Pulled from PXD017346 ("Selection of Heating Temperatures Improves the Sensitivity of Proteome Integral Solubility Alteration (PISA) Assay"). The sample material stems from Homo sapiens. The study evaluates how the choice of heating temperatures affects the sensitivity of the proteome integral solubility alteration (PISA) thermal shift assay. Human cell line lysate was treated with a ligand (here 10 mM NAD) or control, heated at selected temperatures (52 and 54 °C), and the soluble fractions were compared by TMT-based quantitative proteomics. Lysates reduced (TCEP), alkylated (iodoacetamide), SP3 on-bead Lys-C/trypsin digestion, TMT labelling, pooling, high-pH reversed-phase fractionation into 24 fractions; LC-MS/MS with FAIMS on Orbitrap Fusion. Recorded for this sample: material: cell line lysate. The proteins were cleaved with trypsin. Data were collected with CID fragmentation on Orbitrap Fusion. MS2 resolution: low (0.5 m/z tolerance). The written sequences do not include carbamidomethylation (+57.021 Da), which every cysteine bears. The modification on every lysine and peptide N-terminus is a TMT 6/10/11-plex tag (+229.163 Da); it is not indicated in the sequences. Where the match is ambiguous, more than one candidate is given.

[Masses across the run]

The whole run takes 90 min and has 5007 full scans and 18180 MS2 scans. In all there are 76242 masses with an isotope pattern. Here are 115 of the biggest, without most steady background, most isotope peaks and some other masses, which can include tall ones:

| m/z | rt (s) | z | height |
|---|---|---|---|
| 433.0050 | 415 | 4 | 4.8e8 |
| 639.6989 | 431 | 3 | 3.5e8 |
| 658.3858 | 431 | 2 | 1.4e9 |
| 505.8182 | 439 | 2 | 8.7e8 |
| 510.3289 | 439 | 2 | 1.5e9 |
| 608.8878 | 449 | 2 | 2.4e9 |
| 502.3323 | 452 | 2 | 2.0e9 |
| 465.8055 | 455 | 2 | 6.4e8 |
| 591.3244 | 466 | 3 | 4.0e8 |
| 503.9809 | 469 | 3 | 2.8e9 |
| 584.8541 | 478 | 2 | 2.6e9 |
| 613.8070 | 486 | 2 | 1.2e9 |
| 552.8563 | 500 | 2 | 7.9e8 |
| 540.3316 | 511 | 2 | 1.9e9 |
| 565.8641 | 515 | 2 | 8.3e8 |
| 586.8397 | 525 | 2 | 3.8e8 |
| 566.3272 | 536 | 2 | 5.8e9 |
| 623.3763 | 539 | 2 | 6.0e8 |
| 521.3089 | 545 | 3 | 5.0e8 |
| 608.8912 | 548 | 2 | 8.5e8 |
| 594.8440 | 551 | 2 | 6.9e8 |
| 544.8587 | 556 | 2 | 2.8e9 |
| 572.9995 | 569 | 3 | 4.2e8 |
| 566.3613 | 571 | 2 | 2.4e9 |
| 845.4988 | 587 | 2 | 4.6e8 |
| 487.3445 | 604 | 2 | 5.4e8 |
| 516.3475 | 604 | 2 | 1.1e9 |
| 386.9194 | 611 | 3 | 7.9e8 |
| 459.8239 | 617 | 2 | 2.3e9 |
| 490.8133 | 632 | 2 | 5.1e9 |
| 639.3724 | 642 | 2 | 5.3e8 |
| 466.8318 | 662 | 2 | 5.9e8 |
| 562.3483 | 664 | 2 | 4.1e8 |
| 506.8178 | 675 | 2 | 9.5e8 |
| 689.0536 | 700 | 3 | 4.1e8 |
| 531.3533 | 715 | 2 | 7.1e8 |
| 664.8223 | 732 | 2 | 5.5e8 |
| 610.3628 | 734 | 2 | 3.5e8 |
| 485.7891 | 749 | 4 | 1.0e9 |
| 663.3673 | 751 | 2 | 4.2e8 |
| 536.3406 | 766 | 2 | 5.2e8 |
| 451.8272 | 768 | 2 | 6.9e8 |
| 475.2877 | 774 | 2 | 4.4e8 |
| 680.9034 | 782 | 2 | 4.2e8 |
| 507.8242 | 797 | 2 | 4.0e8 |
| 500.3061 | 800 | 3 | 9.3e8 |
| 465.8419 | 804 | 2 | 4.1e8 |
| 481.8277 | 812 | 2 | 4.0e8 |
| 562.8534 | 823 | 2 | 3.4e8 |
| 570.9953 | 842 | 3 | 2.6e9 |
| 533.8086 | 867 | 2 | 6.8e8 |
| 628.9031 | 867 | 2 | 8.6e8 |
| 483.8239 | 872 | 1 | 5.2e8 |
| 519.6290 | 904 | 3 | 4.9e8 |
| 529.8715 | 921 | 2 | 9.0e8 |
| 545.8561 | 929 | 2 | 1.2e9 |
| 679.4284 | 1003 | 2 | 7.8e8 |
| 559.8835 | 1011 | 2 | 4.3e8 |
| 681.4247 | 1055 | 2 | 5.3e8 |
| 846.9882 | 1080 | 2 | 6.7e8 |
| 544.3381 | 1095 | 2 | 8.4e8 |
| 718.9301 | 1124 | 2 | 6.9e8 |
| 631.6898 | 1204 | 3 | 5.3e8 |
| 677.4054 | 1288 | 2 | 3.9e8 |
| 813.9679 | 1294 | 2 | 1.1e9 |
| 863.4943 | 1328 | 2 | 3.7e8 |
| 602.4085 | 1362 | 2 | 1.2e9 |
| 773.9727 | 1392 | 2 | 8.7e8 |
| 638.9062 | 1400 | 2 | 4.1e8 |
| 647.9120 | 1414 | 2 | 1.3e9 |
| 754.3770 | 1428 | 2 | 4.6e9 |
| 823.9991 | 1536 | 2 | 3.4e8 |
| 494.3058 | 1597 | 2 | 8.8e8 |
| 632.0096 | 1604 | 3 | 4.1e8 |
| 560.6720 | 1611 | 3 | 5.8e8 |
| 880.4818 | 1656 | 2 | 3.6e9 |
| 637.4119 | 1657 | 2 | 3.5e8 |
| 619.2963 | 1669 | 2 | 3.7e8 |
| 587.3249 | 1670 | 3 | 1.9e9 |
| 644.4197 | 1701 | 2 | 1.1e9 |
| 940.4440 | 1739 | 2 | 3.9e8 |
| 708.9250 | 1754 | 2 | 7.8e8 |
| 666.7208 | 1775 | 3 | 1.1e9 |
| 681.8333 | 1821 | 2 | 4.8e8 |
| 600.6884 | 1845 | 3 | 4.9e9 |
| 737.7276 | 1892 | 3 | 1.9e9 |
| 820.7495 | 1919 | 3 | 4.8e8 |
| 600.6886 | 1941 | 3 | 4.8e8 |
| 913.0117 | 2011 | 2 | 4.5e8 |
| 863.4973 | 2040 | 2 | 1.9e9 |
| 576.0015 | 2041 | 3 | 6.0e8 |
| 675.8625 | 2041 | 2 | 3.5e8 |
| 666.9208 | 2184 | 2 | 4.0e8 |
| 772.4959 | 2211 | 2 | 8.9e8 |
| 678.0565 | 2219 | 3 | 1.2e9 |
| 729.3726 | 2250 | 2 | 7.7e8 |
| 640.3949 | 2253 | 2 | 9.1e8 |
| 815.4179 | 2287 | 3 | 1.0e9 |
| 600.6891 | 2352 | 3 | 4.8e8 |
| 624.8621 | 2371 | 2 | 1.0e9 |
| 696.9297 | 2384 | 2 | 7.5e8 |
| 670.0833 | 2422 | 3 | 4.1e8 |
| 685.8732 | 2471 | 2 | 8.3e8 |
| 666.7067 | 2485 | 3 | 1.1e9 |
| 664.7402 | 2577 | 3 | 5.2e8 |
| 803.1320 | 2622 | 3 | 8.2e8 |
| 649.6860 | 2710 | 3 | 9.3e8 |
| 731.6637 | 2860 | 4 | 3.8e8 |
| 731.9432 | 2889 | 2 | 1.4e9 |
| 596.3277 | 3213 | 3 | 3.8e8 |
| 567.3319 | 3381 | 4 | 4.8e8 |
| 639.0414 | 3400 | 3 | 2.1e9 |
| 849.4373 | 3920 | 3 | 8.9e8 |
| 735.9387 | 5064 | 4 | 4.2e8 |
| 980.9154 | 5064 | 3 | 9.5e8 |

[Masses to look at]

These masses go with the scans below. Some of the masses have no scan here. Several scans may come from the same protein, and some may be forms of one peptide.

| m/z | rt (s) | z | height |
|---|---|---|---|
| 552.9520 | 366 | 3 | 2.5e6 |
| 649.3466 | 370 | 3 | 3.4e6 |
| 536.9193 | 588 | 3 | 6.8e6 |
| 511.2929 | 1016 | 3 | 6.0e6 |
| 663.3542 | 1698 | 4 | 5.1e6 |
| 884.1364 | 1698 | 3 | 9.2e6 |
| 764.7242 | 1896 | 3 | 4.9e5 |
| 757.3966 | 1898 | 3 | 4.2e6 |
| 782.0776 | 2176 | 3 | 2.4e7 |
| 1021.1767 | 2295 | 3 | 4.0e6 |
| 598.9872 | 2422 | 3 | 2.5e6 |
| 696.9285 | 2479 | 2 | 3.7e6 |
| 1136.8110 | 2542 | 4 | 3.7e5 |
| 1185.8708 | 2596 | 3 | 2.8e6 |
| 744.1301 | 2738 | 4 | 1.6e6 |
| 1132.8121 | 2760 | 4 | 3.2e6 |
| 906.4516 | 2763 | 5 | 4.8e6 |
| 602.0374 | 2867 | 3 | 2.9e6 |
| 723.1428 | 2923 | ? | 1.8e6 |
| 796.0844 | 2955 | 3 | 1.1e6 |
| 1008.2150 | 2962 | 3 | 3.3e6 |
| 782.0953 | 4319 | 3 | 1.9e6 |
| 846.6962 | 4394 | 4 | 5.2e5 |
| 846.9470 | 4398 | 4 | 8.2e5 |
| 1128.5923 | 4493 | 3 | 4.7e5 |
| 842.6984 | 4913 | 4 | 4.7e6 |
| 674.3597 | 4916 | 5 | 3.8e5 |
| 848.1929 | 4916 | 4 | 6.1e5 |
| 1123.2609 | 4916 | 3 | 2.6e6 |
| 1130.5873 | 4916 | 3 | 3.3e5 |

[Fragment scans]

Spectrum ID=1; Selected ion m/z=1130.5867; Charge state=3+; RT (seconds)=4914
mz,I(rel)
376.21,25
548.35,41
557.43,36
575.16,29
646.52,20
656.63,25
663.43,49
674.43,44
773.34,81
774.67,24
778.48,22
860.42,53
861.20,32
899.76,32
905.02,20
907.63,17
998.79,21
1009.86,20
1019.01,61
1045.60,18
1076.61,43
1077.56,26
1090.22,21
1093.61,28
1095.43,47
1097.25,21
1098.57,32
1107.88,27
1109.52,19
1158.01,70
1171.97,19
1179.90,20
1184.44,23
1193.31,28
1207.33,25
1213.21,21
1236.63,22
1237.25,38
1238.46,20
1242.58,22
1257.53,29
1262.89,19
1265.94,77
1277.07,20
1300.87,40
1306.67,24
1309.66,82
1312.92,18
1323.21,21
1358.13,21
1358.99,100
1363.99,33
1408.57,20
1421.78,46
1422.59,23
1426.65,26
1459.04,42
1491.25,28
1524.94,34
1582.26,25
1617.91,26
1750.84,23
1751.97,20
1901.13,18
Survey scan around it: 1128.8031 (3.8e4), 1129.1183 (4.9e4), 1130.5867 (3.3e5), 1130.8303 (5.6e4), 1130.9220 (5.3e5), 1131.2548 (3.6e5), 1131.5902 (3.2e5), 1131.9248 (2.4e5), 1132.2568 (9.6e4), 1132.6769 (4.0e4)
Top hit: LMTVVSGPDPVNTVFLNFMAVQDDTAK and a sodium ion in place of a proton (+21.982 Da), position not fixed by the fragments (0.90)
Protein: 1-phosphatidylinositol 4,5-bisphosphate phosphodiesterase beta-3 (PLCB3, Q01970)
Peak labels: 376.21 is y1, 548.35 is y3, 663.43 is y4, 674.43 is b4, 773.34 is b5 or b13-H2O²⁺, 778.48 is y5, 860.42 is b6, 905.02 is b15²⁺, 1019.01 is b17²⁺, 1076.61 is y8, 1077.56 is y8 13C, 1158.01 is b19²⁺, 1193.31 is b20²⁺, 1237.25 is y20²⁺, 1242.58 is b21²⁺, 1265.94 is y21²⁺, 1306.67 is b22²⁺, 1358.99 is y23²⁺, 1363.99 is b23²⁺, 1408.57 is y24²⁺, 1421.78 is b24²⁺, 1459.04 is y25²⁺

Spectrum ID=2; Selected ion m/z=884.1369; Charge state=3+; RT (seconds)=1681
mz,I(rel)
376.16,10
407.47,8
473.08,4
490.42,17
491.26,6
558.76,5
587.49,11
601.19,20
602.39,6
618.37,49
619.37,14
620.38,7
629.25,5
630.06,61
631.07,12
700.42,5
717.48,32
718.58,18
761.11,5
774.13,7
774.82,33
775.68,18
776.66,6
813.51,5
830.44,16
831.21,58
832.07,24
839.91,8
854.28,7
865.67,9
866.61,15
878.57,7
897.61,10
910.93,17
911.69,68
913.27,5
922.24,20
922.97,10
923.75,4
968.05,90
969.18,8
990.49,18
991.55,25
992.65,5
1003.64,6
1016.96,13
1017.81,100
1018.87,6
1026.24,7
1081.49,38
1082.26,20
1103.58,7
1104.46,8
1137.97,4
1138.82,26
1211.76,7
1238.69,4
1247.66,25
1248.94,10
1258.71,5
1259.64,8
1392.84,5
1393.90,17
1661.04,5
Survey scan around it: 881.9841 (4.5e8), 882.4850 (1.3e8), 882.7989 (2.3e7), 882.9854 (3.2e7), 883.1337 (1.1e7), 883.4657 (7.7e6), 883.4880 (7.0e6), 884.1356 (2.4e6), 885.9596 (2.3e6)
Top hit: KPEGSWDCELCLVQNK (0.99)
Protein: Nuclear pore complex protein Nup153 (NUP153, P49790)
Peak labels: 376.16 is y1, 407.47 is b3²⁺, 490.42 is y2, 491.26 is y2 13C, 587.49 is b1, 618.37 is y3, 619.37 is y3 13C, 630.06 is b7²⁺, 700.42 is y4-NH3, 717.48 is y4, 718.58 is y4 13C, 774.82 is b9²⁺, 830.44 is y5, 831.21 is b10²⁺, 990.49 is y6, 1016.96 is b13²⁺, 1081.49 is b14²⁺, 1103.58 is y7, 1137.97 is b15²⁺, 1258.71 is b7, 1392.84 is y9, 1661.04 is b10

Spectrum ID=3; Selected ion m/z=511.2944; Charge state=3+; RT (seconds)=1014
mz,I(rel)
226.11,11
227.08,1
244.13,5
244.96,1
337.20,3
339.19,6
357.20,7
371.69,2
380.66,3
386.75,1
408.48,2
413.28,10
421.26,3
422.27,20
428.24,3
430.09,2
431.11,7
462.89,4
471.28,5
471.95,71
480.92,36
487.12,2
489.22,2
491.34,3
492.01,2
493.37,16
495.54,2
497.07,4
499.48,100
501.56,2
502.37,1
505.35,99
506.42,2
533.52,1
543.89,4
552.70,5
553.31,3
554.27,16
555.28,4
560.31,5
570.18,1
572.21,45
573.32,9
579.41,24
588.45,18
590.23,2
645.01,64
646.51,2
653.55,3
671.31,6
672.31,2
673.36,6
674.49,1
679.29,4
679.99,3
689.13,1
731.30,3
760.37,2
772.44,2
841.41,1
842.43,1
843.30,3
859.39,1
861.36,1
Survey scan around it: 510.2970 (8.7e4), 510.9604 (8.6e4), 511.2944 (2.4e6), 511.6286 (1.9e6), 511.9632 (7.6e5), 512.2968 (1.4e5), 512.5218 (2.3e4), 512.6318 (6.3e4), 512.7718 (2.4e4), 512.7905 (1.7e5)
Top hit: no reliable match

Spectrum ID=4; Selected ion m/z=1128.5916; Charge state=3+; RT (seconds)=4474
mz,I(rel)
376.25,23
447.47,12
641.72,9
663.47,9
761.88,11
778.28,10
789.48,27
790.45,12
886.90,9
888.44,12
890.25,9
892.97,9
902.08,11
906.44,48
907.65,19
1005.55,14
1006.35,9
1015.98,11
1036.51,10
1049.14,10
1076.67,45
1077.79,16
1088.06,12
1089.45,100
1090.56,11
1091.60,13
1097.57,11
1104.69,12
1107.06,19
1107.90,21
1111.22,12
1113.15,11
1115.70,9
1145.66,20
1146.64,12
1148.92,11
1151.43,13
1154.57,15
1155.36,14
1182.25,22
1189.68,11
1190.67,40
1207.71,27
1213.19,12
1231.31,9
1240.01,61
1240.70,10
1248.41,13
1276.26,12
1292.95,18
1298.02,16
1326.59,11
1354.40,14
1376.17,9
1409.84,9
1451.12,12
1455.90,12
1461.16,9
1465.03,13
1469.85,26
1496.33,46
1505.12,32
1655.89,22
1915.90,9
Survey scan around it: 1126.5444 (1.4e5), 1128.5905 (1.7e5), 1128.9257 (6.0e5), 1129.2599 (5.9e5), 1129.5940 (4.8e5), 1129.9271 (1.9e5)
Against scan 1, this peptide measures about 5.99 Da lighter. Recurring here: that scan's y1, y4, y5 and y8. Moved by the same mass, divided by the ion's charge: scan 1's b15²⁺ to 902.08, b17²⁺ to 1015.98, b19²⁺ to 1154.57, b21²⁺ to 1240.01.
Top hit: LM(+15.99)TVVSGPDPVNTVFLNFMAVQDDTAK (0.99)
Protein: 1-phosphatidylinositol 4,5-bisphosphate phosphodiesterase beta-3 (PLCB3, Q01970)
Peak labels: 376.25 is y1, 663.47 is y4, 778.28 is y5, 789.48 is b5, 790.45 is b5 13C, 888.44 is y6-H2O, 892.97 is b15-H2O²⁺, 902.08 is b15²⁺, 906.44 is y6, 1005.55 is y7, 1006.35 is y7 13C, 1015.98 is b17²⁺, 1076.67 is y8, 1077.79 is y8 13C, 1089.45 is b18²⁺, 1111.22 is y18-H2O²⁺, 1145.66 is b9, 1146.64 is b9 13C, 1154.57 is b19²⁺, 1207.71 is y9, 1240.01 is b21²⁺, 1298.02 is y22²⁺, 1409.84 is b24-H2O²⁺, 1455.90 is b12, 1505.12 is b26²⁺, 1655.89 is b14, 1915.90 is b16

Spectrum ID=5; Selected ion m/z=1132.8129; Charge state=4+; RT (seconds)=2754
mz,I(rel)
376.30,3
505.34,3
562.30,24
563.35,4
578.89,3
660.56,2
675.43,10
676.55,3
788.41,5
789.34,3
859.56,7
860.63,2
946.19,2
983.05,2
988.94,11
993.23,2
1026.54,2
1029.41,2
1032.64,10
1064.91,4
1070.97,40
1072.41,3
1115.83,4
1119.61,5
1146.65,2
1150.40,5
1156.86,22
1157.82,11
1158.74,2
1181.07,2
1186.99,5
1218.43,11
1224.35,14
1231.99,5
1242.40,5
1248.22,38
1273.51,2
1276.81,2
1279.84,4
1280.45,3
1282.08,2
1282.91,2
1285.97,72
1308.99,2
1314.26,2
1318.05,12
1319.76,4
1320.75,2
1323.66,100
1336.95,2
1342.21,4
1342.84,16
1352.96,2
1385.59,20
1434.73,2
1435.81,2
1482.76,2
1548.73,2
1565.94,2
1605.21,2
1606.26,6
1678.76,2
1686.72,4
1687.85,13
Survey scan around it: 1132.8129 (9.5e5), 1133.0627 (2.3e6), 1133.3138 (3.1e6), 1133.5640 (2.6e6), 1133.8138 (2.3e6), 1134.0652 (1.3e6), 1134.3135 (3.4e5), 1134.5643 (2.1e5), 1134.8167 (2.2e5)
Top hit: LGGLVQPHDGQCHLNEANEYTASNQMDYPSLALLGEK (0.99)
Protein: Integrin beta-5 (ITGB5, P18084)
Peak labels: 376.30 is y1, 505.34 is y2, 562.30 is y3, 563.35 is y3 13C, 578.89 is y9²⁺, 660.56 is y10²⁺, 675.43 is y4, 676.55 is y4 13C, 788.41 is y5, 859.56 is y6, 860.63 is y6 13C, 988.94 is b25³⁺, 993.23 is b16²⁺, 1032.64 is b26³⁺, 1070.97 is b27³⁺, 1115.83 is y18²⁺, 1146.65 is b9, 1156.86 is y9, 1157.82 is y9 13C, 1224.35 is b31³⁺, 1318.05 is b22²⁺, 1319.76 is y10, 1320.75 is y10 13C, 1434.73 is y11, 1435.81 is y11 13C, 1565.94 is y12, 1686.72 is b28²⁺

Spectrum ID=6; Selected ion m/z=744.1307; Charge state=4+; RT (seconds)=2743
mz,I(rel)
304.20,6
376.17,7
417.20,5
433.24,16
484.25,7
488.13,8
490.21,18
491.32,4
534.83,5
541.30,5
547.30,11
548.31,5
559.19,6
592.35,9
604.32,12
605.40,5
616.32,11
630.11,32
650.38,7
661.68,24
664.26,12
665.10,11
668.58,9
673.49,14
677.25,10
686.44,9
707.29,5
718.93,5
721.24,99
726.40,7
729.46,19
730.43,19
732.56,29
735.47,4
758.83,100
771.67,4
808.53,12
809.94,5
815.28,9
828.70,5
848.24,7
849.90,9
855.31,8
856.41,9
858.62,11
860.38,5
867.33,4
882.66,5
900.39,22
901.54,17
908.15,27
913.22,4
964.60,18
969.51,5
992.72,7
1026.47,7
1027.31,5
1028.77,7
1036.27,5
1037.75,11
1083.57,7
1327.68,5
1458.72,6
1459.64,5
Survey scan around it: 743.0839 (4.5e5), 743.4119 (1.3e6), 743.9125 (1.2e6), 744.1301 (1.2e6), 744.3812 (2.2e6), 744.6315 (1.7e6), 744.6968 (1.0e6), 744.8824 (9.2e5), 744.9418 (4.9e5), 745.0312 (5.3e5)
Top hit: ESGFSYPNFSLPAAN(+0.98)GLSSGVGGGGGK (0.65)
Protein: Nuclear pore complex protein Nup153 (NUP153, P49790), if the peptide is right
Peak labels: 376.17 is y1, 433.24 is y2, 490.21 is y3, 491.32 is y3 13C, 547.30 is y4, 548.31 is y4 13C, 604.32 is y5, 605.40 is y5 13C, 630.11 is b9²⁺ or y13-H2O²⁺, 650.38 is b4, 673.49 is b10²⁺, 758.83 is y16²⁺, 815.28 is y17²⁺, 858.62 is y18²⁺, 900.39 is b6, 1026.47 is b18-H2O²⁺, 1037.75 is y21²⁺, 1458.72 is b11, 1459.64 is b11 13C

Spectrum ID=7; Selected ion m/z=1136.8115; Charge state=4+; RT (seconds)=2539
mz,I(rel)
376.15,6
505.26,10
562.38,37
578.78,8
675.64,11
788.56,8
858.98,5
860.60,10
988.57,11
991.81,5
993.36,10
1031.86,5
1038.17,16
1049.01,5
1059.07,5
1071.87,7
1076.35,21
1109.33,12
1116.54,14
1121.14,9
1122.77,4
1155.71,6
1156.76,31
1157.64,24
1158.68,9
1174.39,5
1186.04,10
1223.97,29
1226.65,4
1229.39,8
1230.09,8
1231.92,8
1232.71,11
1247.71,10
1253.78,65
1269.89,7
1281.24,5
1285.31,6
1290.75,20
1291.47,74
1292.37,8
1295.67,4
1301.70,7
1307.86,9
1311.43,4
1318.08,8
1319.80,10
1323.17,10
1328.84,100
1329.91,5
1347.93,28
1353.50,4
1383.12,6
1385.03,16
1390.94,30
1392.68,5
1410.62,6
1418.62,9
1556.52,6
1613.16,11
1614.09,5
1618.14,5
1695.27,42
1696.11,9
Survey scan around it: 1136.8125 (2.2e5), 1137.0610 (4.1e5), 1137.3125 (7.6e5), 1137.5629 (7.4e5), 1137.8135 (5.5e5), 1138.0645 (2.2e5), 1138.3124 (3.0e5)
Against scan 5, the neutral mass is about 15.99 Da heavier. The peaks in common include scan 5's b22²⁺, b25³⁺, y2, y3, y4, y5, y9 and y10.
Top hit: LGGLVQPHDGQCHLNEANEYTASNQM(+15.99)DYPSLALLGEK (0.90)
Protein: Integrin beta-5 (ITGB5, P18084)
Peak labels: 505.26 is y2, 562.38 is y3, 675.64 is y4, 788.56 is y5, 988.57 is b25³⁺, 993.36 is b16²⁺, 1071.87 is y26³⁺, 1156.76 is y9, 1157.64 is y9 13C, 1290.75 is b33³⁺, 1318.08 is b22²⁺, 1319.80 is y10, 1418.62 is b24²⁺, 1613.16 is b27²⁺

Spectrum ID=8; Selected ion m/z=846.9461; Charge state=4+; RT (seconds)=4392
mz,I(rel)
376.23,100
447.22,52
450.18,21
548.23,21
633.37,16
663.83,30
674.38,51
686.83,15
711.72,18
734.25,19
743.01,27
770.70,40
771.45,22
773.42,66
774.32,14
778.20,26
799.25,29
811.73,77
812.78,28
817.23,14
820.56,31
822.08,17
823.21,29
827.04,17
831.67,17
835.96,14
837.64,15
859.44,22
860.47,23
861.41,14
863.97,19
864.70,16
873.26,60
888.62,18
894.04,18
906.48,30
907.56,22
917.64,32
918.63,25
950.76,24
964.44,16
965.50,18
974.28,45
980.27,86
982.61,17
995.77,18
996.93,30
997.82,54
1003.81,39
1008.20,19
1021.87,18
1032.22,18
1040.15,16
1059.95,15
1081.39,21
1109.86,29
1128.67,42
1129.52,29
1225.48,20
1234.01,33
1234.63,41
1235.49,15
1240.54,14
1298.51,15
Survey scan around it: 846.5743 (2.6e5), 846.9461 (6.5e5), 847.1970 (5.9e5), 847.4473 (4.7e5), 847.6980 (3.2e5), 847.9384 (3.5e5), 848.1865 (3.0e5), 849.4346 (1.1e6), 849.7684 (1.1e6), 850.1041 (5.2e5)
Top hit: LMTVVSGPDPVNTVFLNFM(+15.99)AVQDDTAK selected as M+1 (0.75); LMTVVSGPDPVNTVFLN(+0.98)FM(+15.99)AVQDDTAK (0.10)
The 1 Da shift has two readings: isotope or deamidation.
Protein: 1-phosphatidylinositol 4,5-bisphosphate phosphodiesterase beta-3 (PLCB3, Q01970)
Peak labels under the best match: 376.23 is y1, 447.22 is y2, 548.23 is y3, 674.38 is b4, 743.01 is y11²⁺, 770.70 is b13²⁺, 773.42 is b5, 774.32 is b5 13C, 778.20 is y5, 811.73 is b14-H2O²⁺, 820.56 is b14²⁺, 860.47 is b6, 861.41 is b6 13C, 873.26 is y13²⁺, 894.04 is b15²⁺, 906.48 is y6, 907.56 is y6 13C, 917.64 is b7, 950.76 is b16²⁺, 1081.39 is b18²⁺, 1234.01 is y20²⁺

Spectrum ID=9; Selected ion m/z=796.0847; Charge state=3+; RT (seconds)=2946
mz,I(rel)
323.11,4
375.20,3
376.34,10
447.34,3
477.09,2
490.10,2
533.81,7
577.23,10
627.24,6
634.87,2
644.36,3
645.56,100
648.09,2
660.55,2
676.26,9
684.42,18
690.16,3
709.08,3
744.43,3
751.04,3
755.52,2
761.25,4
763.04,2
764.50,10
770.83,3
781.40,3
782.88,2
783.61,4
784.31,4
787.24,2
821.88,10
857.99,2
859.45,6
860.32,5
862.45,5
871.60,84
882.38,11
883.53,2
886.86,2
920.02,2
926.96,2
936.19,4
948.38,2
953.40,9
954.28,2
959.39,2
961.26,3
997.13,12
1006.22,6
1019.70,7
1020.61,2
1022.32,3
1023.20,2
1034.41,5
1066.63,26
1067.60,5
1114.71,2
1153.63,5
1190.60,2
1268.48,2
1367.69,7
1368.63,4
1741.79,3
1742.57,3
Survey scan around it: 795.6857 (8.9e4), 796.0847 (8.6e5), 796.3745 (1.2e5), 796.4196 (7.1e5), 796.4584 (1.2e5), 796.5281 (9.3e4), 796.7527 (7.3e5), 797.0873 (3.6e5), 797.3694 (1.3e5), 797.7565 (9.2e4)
Top hit: SFGDFVALSDVCDVPTAK (0.99)
Protein: Bifunctional purine biosynthesis protein ATIC (ATIC, P31939)
Peak labels: 376.34 is y1, 447.34 is y2, 577.23 is b9²⁺, 634.87 is b10²⁺, 645.56 is y4, 684.42 is b11²⁺, 764.50 is b12²⁺, 821.88 is b13²⁺, 859.45 is y6, 862.45 is b14-H2O²⁺, 871.60 is b14²⁺, 882.38 is b6, 883.53 is b6 13C, 953.40 is b7, 954.28 is b7 13C, 997.13 is b17-H2O²⁺, 1006.22 is b17²⁺, 1019.70 is y7, 1020.61 is y7 13C, 1066.63 is b8, 1067.60 is b8 13C, 1153.63 is b9, 1268.48 is b10, 1367.69 is b11, 1368.63 is b11 13C, 1741.79 is b14

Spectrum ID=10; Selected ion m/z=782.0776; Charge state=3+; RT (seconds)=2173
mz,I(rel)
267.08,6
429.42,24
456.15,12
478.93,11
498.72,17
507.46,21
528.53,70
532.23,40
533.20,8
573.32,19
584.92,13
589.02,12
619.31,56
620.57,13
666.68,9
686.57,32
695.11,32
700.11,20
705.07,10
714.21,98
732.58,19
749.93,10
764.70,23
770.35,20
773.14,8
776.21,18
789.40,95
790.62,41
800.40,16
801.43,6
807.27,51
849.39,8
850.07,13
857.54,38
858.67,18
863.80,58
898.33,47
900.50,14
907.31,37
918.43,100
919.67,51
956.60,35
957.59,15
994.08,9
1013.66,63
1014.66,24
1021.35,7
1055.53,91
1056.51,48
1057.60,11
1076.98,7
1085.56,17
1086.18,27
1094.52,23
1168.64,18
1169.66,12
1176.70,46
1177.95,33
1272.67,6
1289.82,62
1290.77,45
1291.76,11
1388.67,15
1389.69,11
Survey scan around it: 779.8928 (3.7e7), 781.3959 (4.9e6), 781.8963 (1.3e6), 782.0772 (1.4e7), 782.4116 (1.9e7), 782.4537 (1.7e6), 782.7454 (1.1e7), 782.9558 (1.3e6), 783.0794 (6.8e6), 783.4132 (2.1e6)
Top hit: ETLLNGVGYLHEGLSPMER (0.99)
Protein: U5 small nuclear ribonucleoprotein 200 kDa helicase (SNRNP200, O75643)
Peak labels: 267.08 is y4²⁺, 429.42 is b6²⁺, 478.93 is b7²⁺, 507.46 is b8²⁺, 528.53 is y9²⁺, 532.23 is y4, 533.20 is y4 13C, 573.32 is b3, 584.92 is y10²⁺, 589.02 is b9²⁺, 619.31 is y5, 666.68 is y11²⁺, 686.57 is b4, 695.11 is y12²⁺, 705.07 is b11-H2O²⁺, 714.21 is b11²⁺, 773.14 is y14²⁺, 776.21 is parent-H2O³⁺, 789.40 is y7, 800.40 is b5, 801.43 is b5 13C, 807.27 is b13²⁺, 857.54 is b6, 858.67 is b6 13C, 863.80 is b14²⁺, 900.50 is y8-H2O, 907.31 is b15²⁺, 918.43 is y8, 956.60 is b7, 957.59 is b7 13C, 1013.66 is b8, 1014.66 is b8 13C, 1021.35 is b17²⁺, 1055.53 is y9, 1056.51 is y9 13C, 1085.56 is b18²⁺, 1168.64 is y10, 1169.66 is y10 13C, 1176.70 is b9, 1272.67 is b10-NH3, 1289.82 is b10, 1290.77 is b10 13C, 1388.67 is y12, 1389.69 is y12 13C

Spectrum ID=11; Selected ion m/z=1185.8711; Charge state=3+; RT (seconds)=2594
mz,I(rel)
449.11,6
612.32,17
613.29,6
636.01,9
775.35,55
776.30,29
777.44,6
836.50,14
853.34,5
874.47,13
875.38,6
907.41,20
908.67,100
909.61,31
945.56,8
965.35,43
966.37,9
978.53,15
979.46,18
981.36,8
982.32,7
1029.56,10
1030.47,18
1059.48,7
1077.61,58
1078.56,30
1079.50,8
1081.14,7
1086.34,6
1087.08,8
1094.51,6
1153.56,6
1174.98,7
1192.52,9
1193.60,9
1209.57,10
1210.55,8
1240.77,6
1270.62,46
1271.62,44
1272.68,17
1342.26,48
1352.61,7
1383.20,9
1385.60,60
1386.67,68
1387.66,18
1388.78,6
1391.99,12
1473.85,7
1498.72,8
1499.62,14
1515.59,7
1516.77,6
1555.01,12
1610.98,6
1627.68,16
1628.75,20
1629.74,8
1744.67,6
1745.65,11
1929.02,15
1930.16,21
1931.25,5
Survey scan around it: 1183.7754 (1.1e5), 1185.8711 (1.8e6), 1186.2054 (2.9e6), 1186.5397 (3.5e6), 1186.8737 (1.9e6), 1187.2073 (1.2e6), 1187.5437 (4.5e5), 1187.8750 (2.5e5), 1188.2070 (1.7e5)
Top hit: EENYAAAVDCYTQAIELDPNNAVYYCNR (0.99)
Protein: Small glutamine-rich tetratricopeptide repeat-containing protein beta (SGTB, Q96EQ0)
Peak labels: 449.11 is y3, 612.32 is y4, 613.29 is y4 13C, 636.01 is y10²⁺, 775.35 is y5, 776.30 is y5 13C, 836.50 is b5, 874.47 is y6, 875.38 is y6 13C, 907.41 is b6, 908.67 is b14²⁺, 945.56 is y7, 965.35 is b15²⁺, 978.53 is b7, 1029.56 is b16²⁺, 1059.48 is y8, 1077.61 is b8, 1078.56 is b8 13C, 1086.34 is b17²⁺, 1192.52 is b9, 1270.62 is y10, 1271.62 is y10 13C, 1352.61 is b10, 1385.60 is y11, 1498.72 is y12, 1515.59 is b11, 1516.77 is b11 13C, 1627.68 is y13, 1744.67 is b13, 1929.02 is b15, 1930.16 is b15 13C

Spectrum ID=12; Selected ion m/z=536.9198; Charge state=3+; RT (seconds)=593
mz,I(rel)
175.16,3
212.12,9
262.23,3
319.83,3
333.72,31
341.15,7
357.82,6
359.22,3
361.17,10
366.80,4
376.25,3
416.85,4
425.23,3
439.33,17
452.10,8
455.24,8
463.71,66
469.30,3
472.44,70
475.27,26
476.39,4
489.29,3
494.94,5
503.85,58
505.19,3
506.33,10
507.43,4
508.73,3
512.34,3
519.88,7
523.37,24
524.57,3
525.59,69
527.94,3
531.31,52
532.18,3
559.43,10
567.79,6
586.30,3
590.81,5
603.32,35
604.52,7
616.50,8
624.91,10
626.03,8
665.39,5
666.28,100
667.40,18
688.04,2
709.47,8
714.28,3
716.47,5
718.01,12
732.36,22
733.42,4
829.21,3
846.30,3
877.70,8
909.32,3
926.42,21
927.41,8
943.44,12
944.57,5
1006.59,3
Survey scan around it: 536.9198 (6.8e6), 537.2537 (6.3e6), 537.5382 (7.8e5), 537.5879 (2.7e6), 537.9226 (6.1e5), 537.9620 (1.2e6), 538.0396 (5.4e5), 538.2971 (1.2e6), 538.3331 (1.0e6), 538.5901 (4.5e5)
Top hit: EFCPNEQNWR (0.99)
Protein: DnaJ homolog subfamily A member 4 (DNAJA4, Q8WW22)
Peak labels: 175.16 is y1, 333.72 is b3²⁺, 359.22 is b1, 361.17 is y2, 366.80 is y5²⁺, 439.33 is b5²⁺, 472.44 is y7²⁺, 475.27 is y3, 476.39 is y3 13C, 503.85 is b6²⁺, 506.33 is b2, 507.43 is b2 13C, 531.31 is parent-H2O³⁺, 567.79 is b7²⁺, 586.30 is y4-NH3, 603.32 is y4, 604.52 is y4 13C, 624.91 is b8²⁺, 666.28 is b3, 667.40 is b3 13C, 718.01 is b9²⁺, 732.36 is y5, 733.42 is y5 13C, 926.42 is y7-NH3, 927.41 is y7-NH3 13C, 943.44 is y7, 944.57 is y7 13C, 1006.59 is b6

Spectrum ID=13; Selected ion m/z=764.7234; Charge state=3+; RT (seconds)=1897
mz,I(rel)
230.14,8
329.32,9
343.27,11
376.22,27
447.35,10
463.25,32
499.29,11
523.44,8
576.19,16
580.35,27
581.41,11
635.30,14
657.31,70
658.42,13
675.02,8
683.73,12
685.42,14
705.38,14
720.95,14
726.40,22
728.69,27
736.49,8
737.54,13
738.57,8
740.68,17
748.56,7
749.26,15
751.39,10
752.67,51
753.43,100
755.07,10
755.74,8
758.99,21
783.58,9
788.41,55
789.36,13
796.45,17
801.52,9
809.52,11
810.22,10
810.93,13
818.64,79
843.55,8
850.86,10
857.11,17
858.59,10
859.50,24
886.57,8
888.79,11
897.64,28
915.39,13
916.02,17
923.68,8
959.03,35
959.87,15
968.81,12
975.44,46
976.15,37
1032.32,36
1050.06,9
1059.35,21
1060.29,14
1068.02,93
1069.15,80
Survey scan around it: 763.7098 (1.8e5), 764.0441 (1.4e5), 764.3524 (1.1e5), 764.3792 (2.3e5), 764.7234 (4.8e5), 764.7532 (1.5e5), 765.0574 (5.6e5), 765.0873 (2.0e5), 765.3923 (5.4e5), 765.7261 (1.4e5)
Top hit: unassigned

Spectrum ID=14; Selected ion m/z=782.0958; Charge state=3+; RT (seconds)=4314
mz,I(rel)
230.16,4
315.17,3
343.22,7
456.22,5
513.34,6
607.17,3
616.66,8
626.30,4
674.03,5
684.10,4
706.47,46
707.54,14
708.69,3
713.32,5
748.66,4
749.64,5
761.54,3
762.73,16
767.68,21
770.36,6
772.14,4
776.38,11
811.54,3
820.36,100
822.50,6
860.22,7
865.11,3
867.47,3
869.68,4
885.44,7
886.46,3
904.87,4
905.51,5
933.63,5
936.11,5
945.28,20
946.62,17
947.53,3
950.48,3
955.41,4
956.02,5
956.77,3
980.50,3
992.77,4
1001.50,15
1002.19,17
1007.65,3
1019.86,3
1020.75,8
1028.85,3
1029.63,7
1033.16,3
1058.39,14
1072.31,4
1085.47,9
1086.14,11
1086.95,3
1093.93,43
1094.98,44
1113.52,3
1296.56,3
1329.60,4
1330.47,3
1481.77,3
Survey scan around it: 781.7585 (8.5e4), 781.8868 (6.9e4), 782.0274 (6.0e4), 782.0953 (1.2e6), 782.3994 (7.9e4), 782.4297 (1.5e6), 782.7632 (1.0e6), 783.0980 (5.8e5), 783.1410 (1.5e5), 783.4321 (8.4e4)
Top hit: unknown

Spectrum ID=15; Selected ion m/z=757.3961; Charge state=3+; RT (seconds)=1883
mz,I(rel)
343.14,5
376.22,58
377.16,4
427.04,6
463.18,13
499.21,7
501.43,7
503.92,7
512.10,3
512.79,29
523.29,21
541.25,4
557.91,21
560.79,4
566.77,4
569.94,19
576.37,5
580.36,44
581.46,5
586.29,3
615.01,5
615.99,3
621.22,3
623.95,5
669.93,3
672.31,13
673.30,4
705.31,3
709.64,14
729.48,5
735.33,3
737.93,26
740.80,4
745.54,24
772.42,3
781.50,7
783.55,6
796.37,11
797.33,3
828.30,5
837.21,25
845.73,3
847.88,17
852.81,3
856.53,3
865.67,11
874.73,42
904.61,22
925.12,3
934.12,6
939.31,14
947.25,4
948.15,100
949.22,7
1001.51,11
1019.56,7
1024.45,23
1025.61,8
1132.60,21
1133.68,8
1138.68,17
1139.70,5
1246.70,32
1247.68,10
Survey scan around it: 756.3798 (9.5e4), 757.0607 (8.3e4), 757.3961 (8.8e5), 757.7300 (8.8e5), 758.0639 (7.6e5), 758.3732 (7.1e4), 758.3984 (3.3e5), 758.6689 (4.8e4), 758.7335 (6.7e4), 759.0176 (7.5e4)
Top hit: IGVSSDSGSINPMSEGFK (0.99)
Protein: Nuclear pore complex protein Nup153 (NUP153, P49790)
Peak labels: 343.14 is b1, 376.22 is y1, 377.16 is y1 13C, 499.21 is b3, 512.79 is y7²⁺, 523.29 is y2, 557.91 is b10-H2O²⁺, 566.77 is b10²⁺, 569.94 is y8²⁺, 580.36 is y3, 581.46 is y3 13C, 586.29 is b4, 623.95 is b11²⁺, 669.93 is y10²⁺, 672.31 is b12²⁺, 709.64 is y4, 737.93 is b13²⁺, 781.50 is b14²⁺, 796.37 is y5, 797.33 is y5 13C, 837.21 is b15-H2O²⁺, 865.67 is b16-H2O²⁺, 874.73 is b16²⁺, 948.15 is b17²⁺, 1001.51 is b9-H2O, 1019.56 is b9, 1024.45 is y7, 1025.61 is y7 13C, 1132.60 is b10, 1133.68 is b10 13C, 1138.68 is y8, 1139.70 is y8 13C, 1246.70 is b11, 1247.68 is b11 13C

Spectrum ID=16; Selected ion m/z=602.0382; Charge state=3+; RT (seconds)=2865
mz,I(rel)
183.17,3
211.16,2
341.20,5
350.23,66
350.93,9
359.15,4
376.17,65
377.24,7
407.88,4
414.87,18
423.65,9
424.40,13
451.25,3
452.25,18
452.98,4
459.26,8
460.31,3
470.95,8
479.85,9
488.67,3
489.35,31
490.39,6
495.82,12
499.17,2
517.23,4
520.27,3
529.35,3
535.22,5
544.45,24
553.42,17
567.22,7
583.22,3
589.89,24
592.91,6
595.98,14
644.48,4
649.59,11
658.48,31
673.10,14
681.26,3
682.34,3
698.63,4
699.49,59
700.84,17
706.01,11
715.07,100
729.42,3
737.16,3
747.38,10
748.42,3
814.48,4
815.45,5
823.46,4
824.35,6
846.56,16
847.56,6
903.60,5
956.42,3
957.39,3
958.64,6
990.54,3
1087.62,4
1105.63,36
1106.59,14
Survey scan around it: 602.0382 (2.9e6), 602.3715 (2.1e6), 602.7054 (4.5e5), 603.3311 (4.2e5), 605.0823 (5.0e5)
Top hit: FLVGTVGSDPLIK (0.99)
Protein: Kelch-like protein 20 (KLHL20, Q9Y2M5)
Peak labels: 350.23 is y4²⁺, 376.17 is y1, 407.88 is y5²⁺, 414.87 is b6-H2O²⁺, 423.65 is b6²⁺, 451.25 is y6²⁺, 452.25 is b7²⁺, 479.85 is y7²⁺, 489.35 is y2, 495.82 is b8²⁺, 529.35 is y8²⁺, 544.45 is b9-H2O²⁺, 553.42 is b9²⁺, 592.91 is b10-H2O²⁺, 595.98 is parent-H2O³⁺, 649.59 is b11-H2O²⁺ or y11-NH3²⁺, 699.49 is y4, 715.07 is b12²⁺, 729.42 is b5-H2O, 747.38 is b5, 748.42 is b5 13C, 814.48 is y5, 846.56 is b6, 847.56 is b6 13C, 903.60 is b7, 958.64 is y7, 990.54 is b8, 1087.62 is b9-H2O, 1105.63 is b9, 1106.59 is b9 13C

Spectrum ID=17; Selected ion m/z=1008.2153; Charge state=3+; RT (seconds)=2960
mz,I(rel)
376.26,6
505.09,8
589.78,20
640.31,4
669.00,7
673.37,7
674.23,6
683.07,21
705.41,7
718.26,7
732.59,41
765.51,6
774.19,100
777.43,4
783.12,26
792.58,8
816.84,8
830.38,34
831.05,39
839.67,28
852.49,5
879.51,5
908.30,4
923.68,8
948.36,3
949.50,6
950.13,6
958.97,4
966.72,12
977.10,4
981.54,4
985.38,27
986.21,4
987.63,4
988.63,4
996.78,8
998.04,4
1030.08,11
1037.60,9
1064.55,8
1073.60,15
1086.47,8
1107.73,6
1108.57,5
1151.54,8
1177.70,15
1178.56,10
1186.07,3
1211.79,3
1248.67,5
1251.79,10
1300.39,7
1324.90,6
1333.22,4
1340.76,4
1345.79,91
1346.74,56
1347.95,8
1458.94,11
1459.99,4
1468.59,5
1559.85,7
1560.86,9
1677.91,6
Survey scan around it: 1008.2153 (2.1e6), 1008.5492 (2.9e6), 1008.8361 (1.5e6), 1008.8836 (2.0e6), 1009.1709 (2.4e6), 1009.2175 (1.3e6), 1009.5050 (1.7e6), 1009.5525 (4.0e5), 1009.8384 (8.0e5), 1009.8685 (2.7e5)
Top hit: EPAIHSEGQWVTLPAPLDTINVHLR (0.90)
Protein: Lysosomal alpha-glucosidase (GAA, P10253)
Peak labels: 376.26 is y6²⁺, 589.78 is b9²⁺ or y10²⁺, 640.31 is b4, 673.37 is y12²⁺, 683.07 is b10²⁺, 732.59 is b11²⁺, 774.19 is b12-H2O²⁺, 777.43 is b5, 783.12 is b12²⁺, 830.38 is y15²⁺, 839.67 is b13²⁺, 852.49 is y7, 949.50 is y8-H2O, 1177.70 is y10, 1345.79 is y12, 1346.74 is y12 13C, 1458.94 is y13, 1459.99 is y13 13C, 1559.85 is y14, 1677.91 is b13

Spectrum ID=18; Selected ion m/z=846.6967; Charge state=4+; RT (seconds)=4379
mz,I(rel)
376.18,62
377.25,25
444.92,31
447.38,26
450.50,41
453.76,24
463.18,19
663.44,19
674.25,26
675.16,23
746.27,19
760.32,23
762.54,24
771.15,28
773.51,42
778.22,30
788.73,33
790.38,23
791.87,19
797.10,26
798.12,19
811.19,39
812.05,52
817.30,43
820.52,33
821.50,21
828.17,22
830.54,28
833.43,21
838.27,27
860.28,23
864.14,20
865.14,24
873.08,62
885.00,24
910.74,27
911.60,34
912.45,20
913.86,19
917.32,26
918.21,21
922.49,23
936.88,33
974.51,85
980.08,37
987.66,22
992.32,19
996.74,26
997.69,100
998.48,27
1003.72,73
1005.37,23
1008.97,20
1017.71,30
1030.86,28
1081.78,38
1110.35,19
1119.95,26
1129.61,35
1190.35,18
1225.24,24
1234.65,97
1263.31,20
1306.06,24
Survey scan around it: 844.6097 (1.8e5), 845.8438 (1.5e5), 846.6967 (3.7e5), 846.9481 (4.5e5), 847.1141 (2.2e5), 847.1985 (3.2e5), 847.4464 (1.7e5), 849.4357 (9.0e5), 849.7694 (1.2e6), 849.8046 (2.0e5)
The same neutral mass as scan 4, at another charge, but 2 min earlier. A modification may sit on another residue here, which would move the fragments between the two sites. Recurring here: scan 4's y1, y4, y5 and y7.
Top hit: LMTVVSGPDPVNTVFLNFM(+15.99)AVQDDTAK (0.99)
Protein: 1-phosphatidylinositol 4,5-bisphosphate phosphodiesterase beta-3 (PLCB3, Q01970)
Peak labels: 376.18 is y1, 447.38 is y2, 453.76 is y6²⁺, 663.44 is y4, 674.25 is b4, 760.32 is y5-H2O, 771.15 is b13²⁺, 773.51 is b5, 778.22 is y5, 820.52 is b14²⁺, 860.28 is b6, 873.08 is y13²⁺, 885.00 is b15-H2O²⁺, 917.32 is b7, 922.49 is y14²⁺, 1005.37 is y7, 1129.61 is b9, 1190.35 is b20²⁺, 1306.06 is y22²⁺

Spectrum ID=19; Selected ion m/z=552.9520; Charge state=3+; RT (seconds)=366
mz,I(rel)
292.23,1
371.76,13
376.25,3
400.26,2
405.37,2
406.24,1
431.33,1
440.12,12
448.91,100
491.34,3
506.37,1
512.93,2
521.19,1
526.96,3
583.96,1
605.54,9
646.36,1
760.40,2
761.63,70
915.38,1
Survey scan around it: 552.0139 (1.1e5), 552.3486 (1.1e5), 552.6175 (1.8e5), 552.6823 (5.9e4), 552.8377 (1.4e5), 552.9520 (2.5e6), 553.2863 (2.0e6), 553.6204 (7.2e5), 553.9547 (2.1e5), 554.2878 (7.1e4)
Top hit: TWEDPGHNDK (0.99)
Protein: Inorganic pyrophosphatase (PPA1, Q15181)
Peak labels: 371.76 is y4²⁺, 376.25 is y1, 400.26 is y5²⁺, 440.12 is y6-H2O²⁺ or y6-NH3²⁺, 448.91 is y6²⁺, 491.34 is y2, 526.96 is b7²⁺, 605.54 is y3, 761.63 is b4, 915.38 is b6

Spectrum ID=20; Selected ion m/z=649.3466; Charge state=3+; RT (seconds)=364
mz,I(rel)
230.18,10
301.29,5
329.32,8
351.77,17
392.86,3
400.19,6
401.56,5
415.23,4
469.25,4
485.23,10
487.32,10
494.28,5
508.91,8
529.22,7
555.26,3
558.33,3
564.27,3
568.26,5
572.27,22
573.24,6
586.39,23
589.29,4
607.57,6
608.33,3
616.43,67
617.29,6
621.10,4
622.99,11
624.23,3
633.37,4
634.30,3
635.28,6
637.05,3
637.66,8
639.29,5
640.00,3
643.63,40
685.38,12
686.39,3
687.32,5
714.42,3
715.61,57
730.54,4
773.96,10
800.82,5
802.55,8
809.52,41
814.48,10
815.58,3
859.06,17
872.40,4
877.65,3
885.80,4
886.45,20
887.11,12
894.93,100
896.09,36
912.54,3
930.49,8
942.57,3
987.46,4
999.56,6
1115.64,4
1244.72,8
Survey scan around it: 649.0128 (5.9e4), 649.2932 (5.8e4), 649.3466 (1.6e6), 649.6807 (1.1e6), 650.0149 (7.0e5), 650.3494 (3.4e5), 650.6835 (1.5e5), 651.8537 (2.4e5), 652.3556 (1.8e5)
Top hit: VASVESQGQEISGNRR (0.99)
Protein: Myomegalin (PDE4DIP, Q5VU43)
Peak labels: 301.29 is a1, 329.32 is b1, 351.77 is y6²⁺, 485.23 is y4-NH3 or b8-H2O²⁺, 487.32 is b3, 508.91 is y9²⁺, 572.27 is y5-NH3, 573.24 is y5-NH3 13C, 586.39 is b4, 589.29 is y5, 616.43 is y11²⁺, 622.99 is b10²⁺, 643.63 is parent-H2O³⁺, 685.38 is y6-NH3, 686.39 is y6-NH3 13C, 715.61 is b5, 730.54 is y13²⁺, 773.96 is y14²⁺, 802.55 is b6, 809.52 is y15²⁺, 814.48 is y7-NH3, 815.58 is y7-NH3 13C, 886.45 is b15²⁺, 912.54 is b7-H2O, 930.49 is b7, 987.46 is b8, 1115.64 is b9, 1244.72 is b10

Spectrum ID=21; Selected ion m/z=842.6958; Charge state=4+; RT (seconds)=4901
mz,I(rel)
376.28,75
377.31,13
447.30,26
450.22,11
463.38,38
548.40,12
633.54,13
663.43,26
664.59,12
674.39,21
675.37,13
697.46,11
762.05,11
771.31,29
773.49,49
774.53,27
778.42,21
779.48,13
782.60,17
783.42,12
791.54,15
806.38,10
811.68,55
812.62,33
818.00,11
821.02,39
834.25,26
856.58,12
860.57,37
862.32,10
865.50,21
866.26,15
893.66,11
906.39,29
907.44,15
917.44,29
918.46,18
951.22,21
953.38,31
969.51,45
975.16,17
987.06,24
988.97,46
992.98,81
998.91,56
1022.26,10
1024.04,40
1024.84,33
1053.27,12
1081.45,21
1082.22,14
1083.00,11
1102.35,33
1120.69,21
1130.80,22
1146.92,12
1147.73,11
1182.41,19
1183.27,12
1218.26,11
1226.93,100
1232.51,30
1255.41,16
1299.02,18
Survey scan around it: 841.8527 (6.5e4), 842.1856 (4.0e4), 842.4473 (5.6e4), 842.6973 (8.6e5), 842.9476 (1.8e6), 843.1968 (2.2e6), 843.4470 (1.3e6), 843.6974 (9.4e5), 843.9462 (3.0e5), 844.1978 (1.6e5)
Relative to scan 4, the neutral mass is about 16.00 Da lighter. Recurring here: that scan's y1, y4, y5 and y6. Moved by the same mass, divided by the ion's charge: that scan's b5 to 773.49, b19²⁺ to 1146.92.
Top hit: LMTVVSGPDPVNTVFLNFMAVQDDTAK (0.99)
Protein: 1-phosphatidylinositol 4,5-bisphosphate phosphodiesterase beta-3 (PLCB3, Q01970)
Peak labels: 376.28 is y1, 377.31 is y1 13C, 447.30 is y2, 548.40 is y3, 663.43 is y4, 664.59 is y4 13C, 674.39 is b4, 762.05 is b13-H2O²⁺, 773.49 is b5, 774.53 is b5 13C, 778.42 is y5, 779.48 is y5 13C, 791.54 is y12²⁺, 811.68 is b14-H2O²⁺, 860.57 is b6, 906.39 is y6, 907.44 is y6 13C, 1022.26 is y16²⁺, 1146.92 is b19²⁺, 1182.41 is b20²⁺

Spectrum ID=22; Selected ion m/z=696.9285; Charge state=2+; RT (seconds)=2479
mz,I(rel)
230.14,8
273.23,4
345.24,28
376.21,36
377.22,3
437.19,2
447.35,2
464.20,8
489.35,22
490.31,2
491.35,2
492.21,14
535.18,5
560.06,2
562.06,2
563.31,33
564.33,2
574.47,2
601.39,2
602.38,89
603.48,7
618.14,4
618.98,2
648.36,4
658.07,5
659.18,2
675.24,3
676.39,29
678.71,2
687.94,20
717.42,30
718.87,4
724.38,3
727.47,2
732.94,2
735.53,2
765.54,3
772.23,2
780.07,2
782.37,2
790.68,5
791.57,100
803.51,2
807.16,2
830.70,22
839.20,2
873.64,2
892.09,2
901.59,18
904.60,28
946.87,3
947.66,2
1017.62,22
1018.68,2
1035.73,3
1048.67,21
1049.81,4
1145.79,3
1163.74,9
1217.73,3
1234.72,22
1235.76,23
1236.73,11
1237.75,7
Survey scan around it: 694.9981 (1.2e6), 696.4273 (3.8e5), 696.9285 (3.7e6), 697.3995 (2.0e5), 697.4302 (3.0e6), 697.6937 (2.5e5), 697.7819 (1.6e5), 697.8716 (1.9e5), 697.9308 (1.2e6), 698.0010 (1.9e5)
Top hit: DFAIDIIK (0.99)
Protein: Inorganic pyrophosphatase (PPA1, Q15181)
Peak labels: 345.24 is b1, 376.21 is y1, 377.22 is y1 13C, 464.20 is a2, 489.35 is y2, 490.31 is y2 13C, 492.21 is b2, 535.18 is a3, 563.31 is b3, 564.33 is b3 13C, 602.38 is y3, 603.48 is y3 13C, 648.36 is a4, 676.39 is b4, 687.94 is parent-H2O²⁺, 717.42 is y4, 791.57 is b5, 830.70 is y5, 901.59 is y6, 904.60 is b6, 1017.62 is b7, 1018.68 is b7 13C, 1048.67 is y7, 1049.81 is y7 13C

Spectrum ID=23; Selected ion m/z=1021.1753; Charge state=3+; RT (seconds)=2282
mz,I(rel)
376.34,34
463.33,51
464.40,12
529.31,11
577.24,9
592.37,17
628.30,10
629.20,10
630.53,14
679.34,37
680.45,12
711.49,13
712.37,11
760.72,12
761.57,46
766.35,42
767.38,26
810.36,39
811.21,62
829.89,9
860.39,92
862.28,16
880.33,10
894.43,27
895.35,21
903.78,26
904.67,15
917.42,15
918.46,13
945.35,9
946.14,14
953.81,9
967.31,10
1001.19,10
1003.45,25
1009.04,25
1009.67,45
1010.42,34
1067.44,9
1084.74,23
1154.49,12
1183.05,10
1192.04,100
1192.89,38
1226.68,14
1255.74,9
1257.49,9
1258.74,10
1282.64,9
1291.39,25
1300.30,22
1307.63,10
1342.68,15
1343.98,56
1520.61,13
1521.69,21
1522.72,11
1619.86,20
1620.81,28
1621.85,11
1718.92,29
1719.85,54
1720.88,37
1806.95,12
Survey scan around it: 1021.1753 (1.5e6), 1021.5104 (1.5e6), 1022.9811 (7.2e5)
Top hit: VTVVCEPEDYVVVSTEMQSSESK selected as M+1 (0.30)
Protein: Bifunctional purine biosynthesis protein ATIC (ATIC, P31939), if the peptide is right
Peak labels: 376.34 is y1, 463.33 is y2, 464.40 is y2 13C, 529.31 is b3, 592.37 is y3, 628.30 is y9²⁺ or b4, 679.34 is y4, 680.45 is y4 13C, 711.49 is b10²⁺, 766.35 is y5, 767.38 is y5 13C, 810.36 is b12²⁺, 860.39 is b13²⁺, 894.43 is y6, 903.78 is b14²⁺, 917.42 is b6, 1009.67 is b16-H2O²⁺, 1154.49 is y8, 1192.04 is b19²⁺, 1255.74 is y9, 1258.74 is b9, 1342.68 is y10, 1520.61 is b11, 1619.86 is b12, 1718.92 is b13

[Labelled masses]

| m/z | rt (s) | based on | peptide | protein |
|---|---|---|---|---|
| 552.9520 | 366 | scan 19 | TWEDPGHNDK | PPA1 |
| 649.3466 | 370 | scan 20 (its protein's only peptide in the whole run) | VASVESQGQEISGNRR | PDE4DIP (rests on one peptide) |
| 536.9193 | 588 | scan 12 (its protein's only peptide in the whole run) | EFCPNEQNWR | DNAJA4 (rests on one peptide) |
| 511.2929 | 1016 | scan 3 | unknown | - |
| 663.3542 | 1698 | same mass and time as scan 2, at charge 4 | KPEGSWDCELCLVQNK | NUP153 |
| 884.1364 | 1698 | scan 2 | KPEGSWDCELCLVQNK | NUP153 |
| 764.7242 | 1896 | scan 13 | unknown | - |
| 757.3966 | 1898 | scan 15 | IGVSSDSGSINPMSEGFK | NUP153 |
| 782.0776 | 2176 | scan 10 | ETLLNGVGYLHEGLSPMER | SNRNP200 |
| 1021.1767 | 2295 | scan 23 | VTVVCEPEDYVVVSTEMQSSESK selected as M+1 (only a guess) | ATIC, if the peptide is right |
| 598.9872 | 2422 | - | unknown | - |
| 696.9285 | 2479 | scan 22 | DFAIDIIK | PPA1 |
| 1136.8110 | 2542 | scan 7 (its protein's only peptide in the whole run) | LGGLVQPHDGQCHLNEANEYTASNQM(+15.99)DYPSLALLGEK | ITGB5 (rests on one peptide) |
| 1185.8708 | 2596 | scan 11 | EENYAAAVDCYTQAIELDPNNAVYYCNR | SGTB |
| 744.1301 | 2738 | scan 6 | ESGFSYPNFSLPAAN(+0.98)GLSSGVGGGGGK (uncertain) | NUP153, if the peptide is right |
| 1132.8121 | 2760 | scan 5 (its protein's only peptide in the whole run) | LGGLVQPHDGQCHLNEANEYTASNQMDYPSLALLGEK | ITGB5 (rests on one peptide) |
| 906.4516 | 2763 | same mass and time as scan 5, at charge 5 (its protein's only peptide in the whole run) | LGGLVQPHDGQCHLNEANEYTASNQMDYPSLALLGEK | ITGB5 (rests on one peptide) |
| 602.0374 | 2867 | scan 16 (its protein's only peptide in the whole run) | FLVGTVGSDPLIK | KLHL20 (rests on one peptide) |
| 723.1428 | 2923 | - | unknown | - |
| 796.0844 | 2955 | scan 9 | SFGDFVALSDVCDVPTAK | ATIC |
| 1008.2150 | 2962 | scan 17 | EPAIHSEGQWVTLPAPLDTINVHLR | GAA |
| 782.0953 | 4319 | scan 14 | unknown | - |
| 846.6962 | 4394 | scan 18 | LMTVVSGPDPVNTVFLNFM(+15.99)AVQDDTAK | PLCB3 |
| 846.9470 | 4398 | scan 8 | LMTVVSGPDPVNTVFLNFM(+15.99)AVQDDTAK selected as M+1 (uncertain) | PLCB3 |
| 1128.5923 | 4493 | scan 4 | LM(+15.99)TVVSGPDPVNTVFLNFMAVQDDTAK | PLCB3 |
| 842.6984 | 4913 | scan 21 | LMTVVSGPDPVNTVFLNFMAVQDDTAK | PLCB3 |
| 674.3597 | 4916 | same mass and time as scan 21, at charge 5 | LMTVVSGPDPVNTVFLNFMAVQDDTAK | PLCB3 |
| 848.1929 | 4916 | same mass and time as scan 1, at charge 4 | LMTVVSGPDPVNTVFLNFMAVQDDTAK, carrying a sodium ion in place of a proton (+21.982 Da) at an undetermined site | PLCB3 |
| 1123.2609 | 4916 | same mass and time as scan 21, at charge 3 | LMTVVSGPDPVNTVFLNFMAVQDDTAK | PLCB3 |
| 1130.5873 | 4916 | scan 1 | LMTVVSGPDPVNTVFLNFMAVQDDTAK, carrying a sodium ion in place of a proton (+21.982 Da) at an undetermined site | PLCB3 |

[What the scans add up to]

- Scans 2 and 15: 2 peptides of Nuclear pore complex protein Nup153 (NUP153, P49790). These scans cover residues 850-865 and 934-951 of its 1475 residues. Scan 6 may belong here too.
- Scans 19 and 22: 2 peptides of Inorganic pyrophosphatase (PPA1, Q15181). These scans cover residues 100-109 and 214-221 of its 289 residues.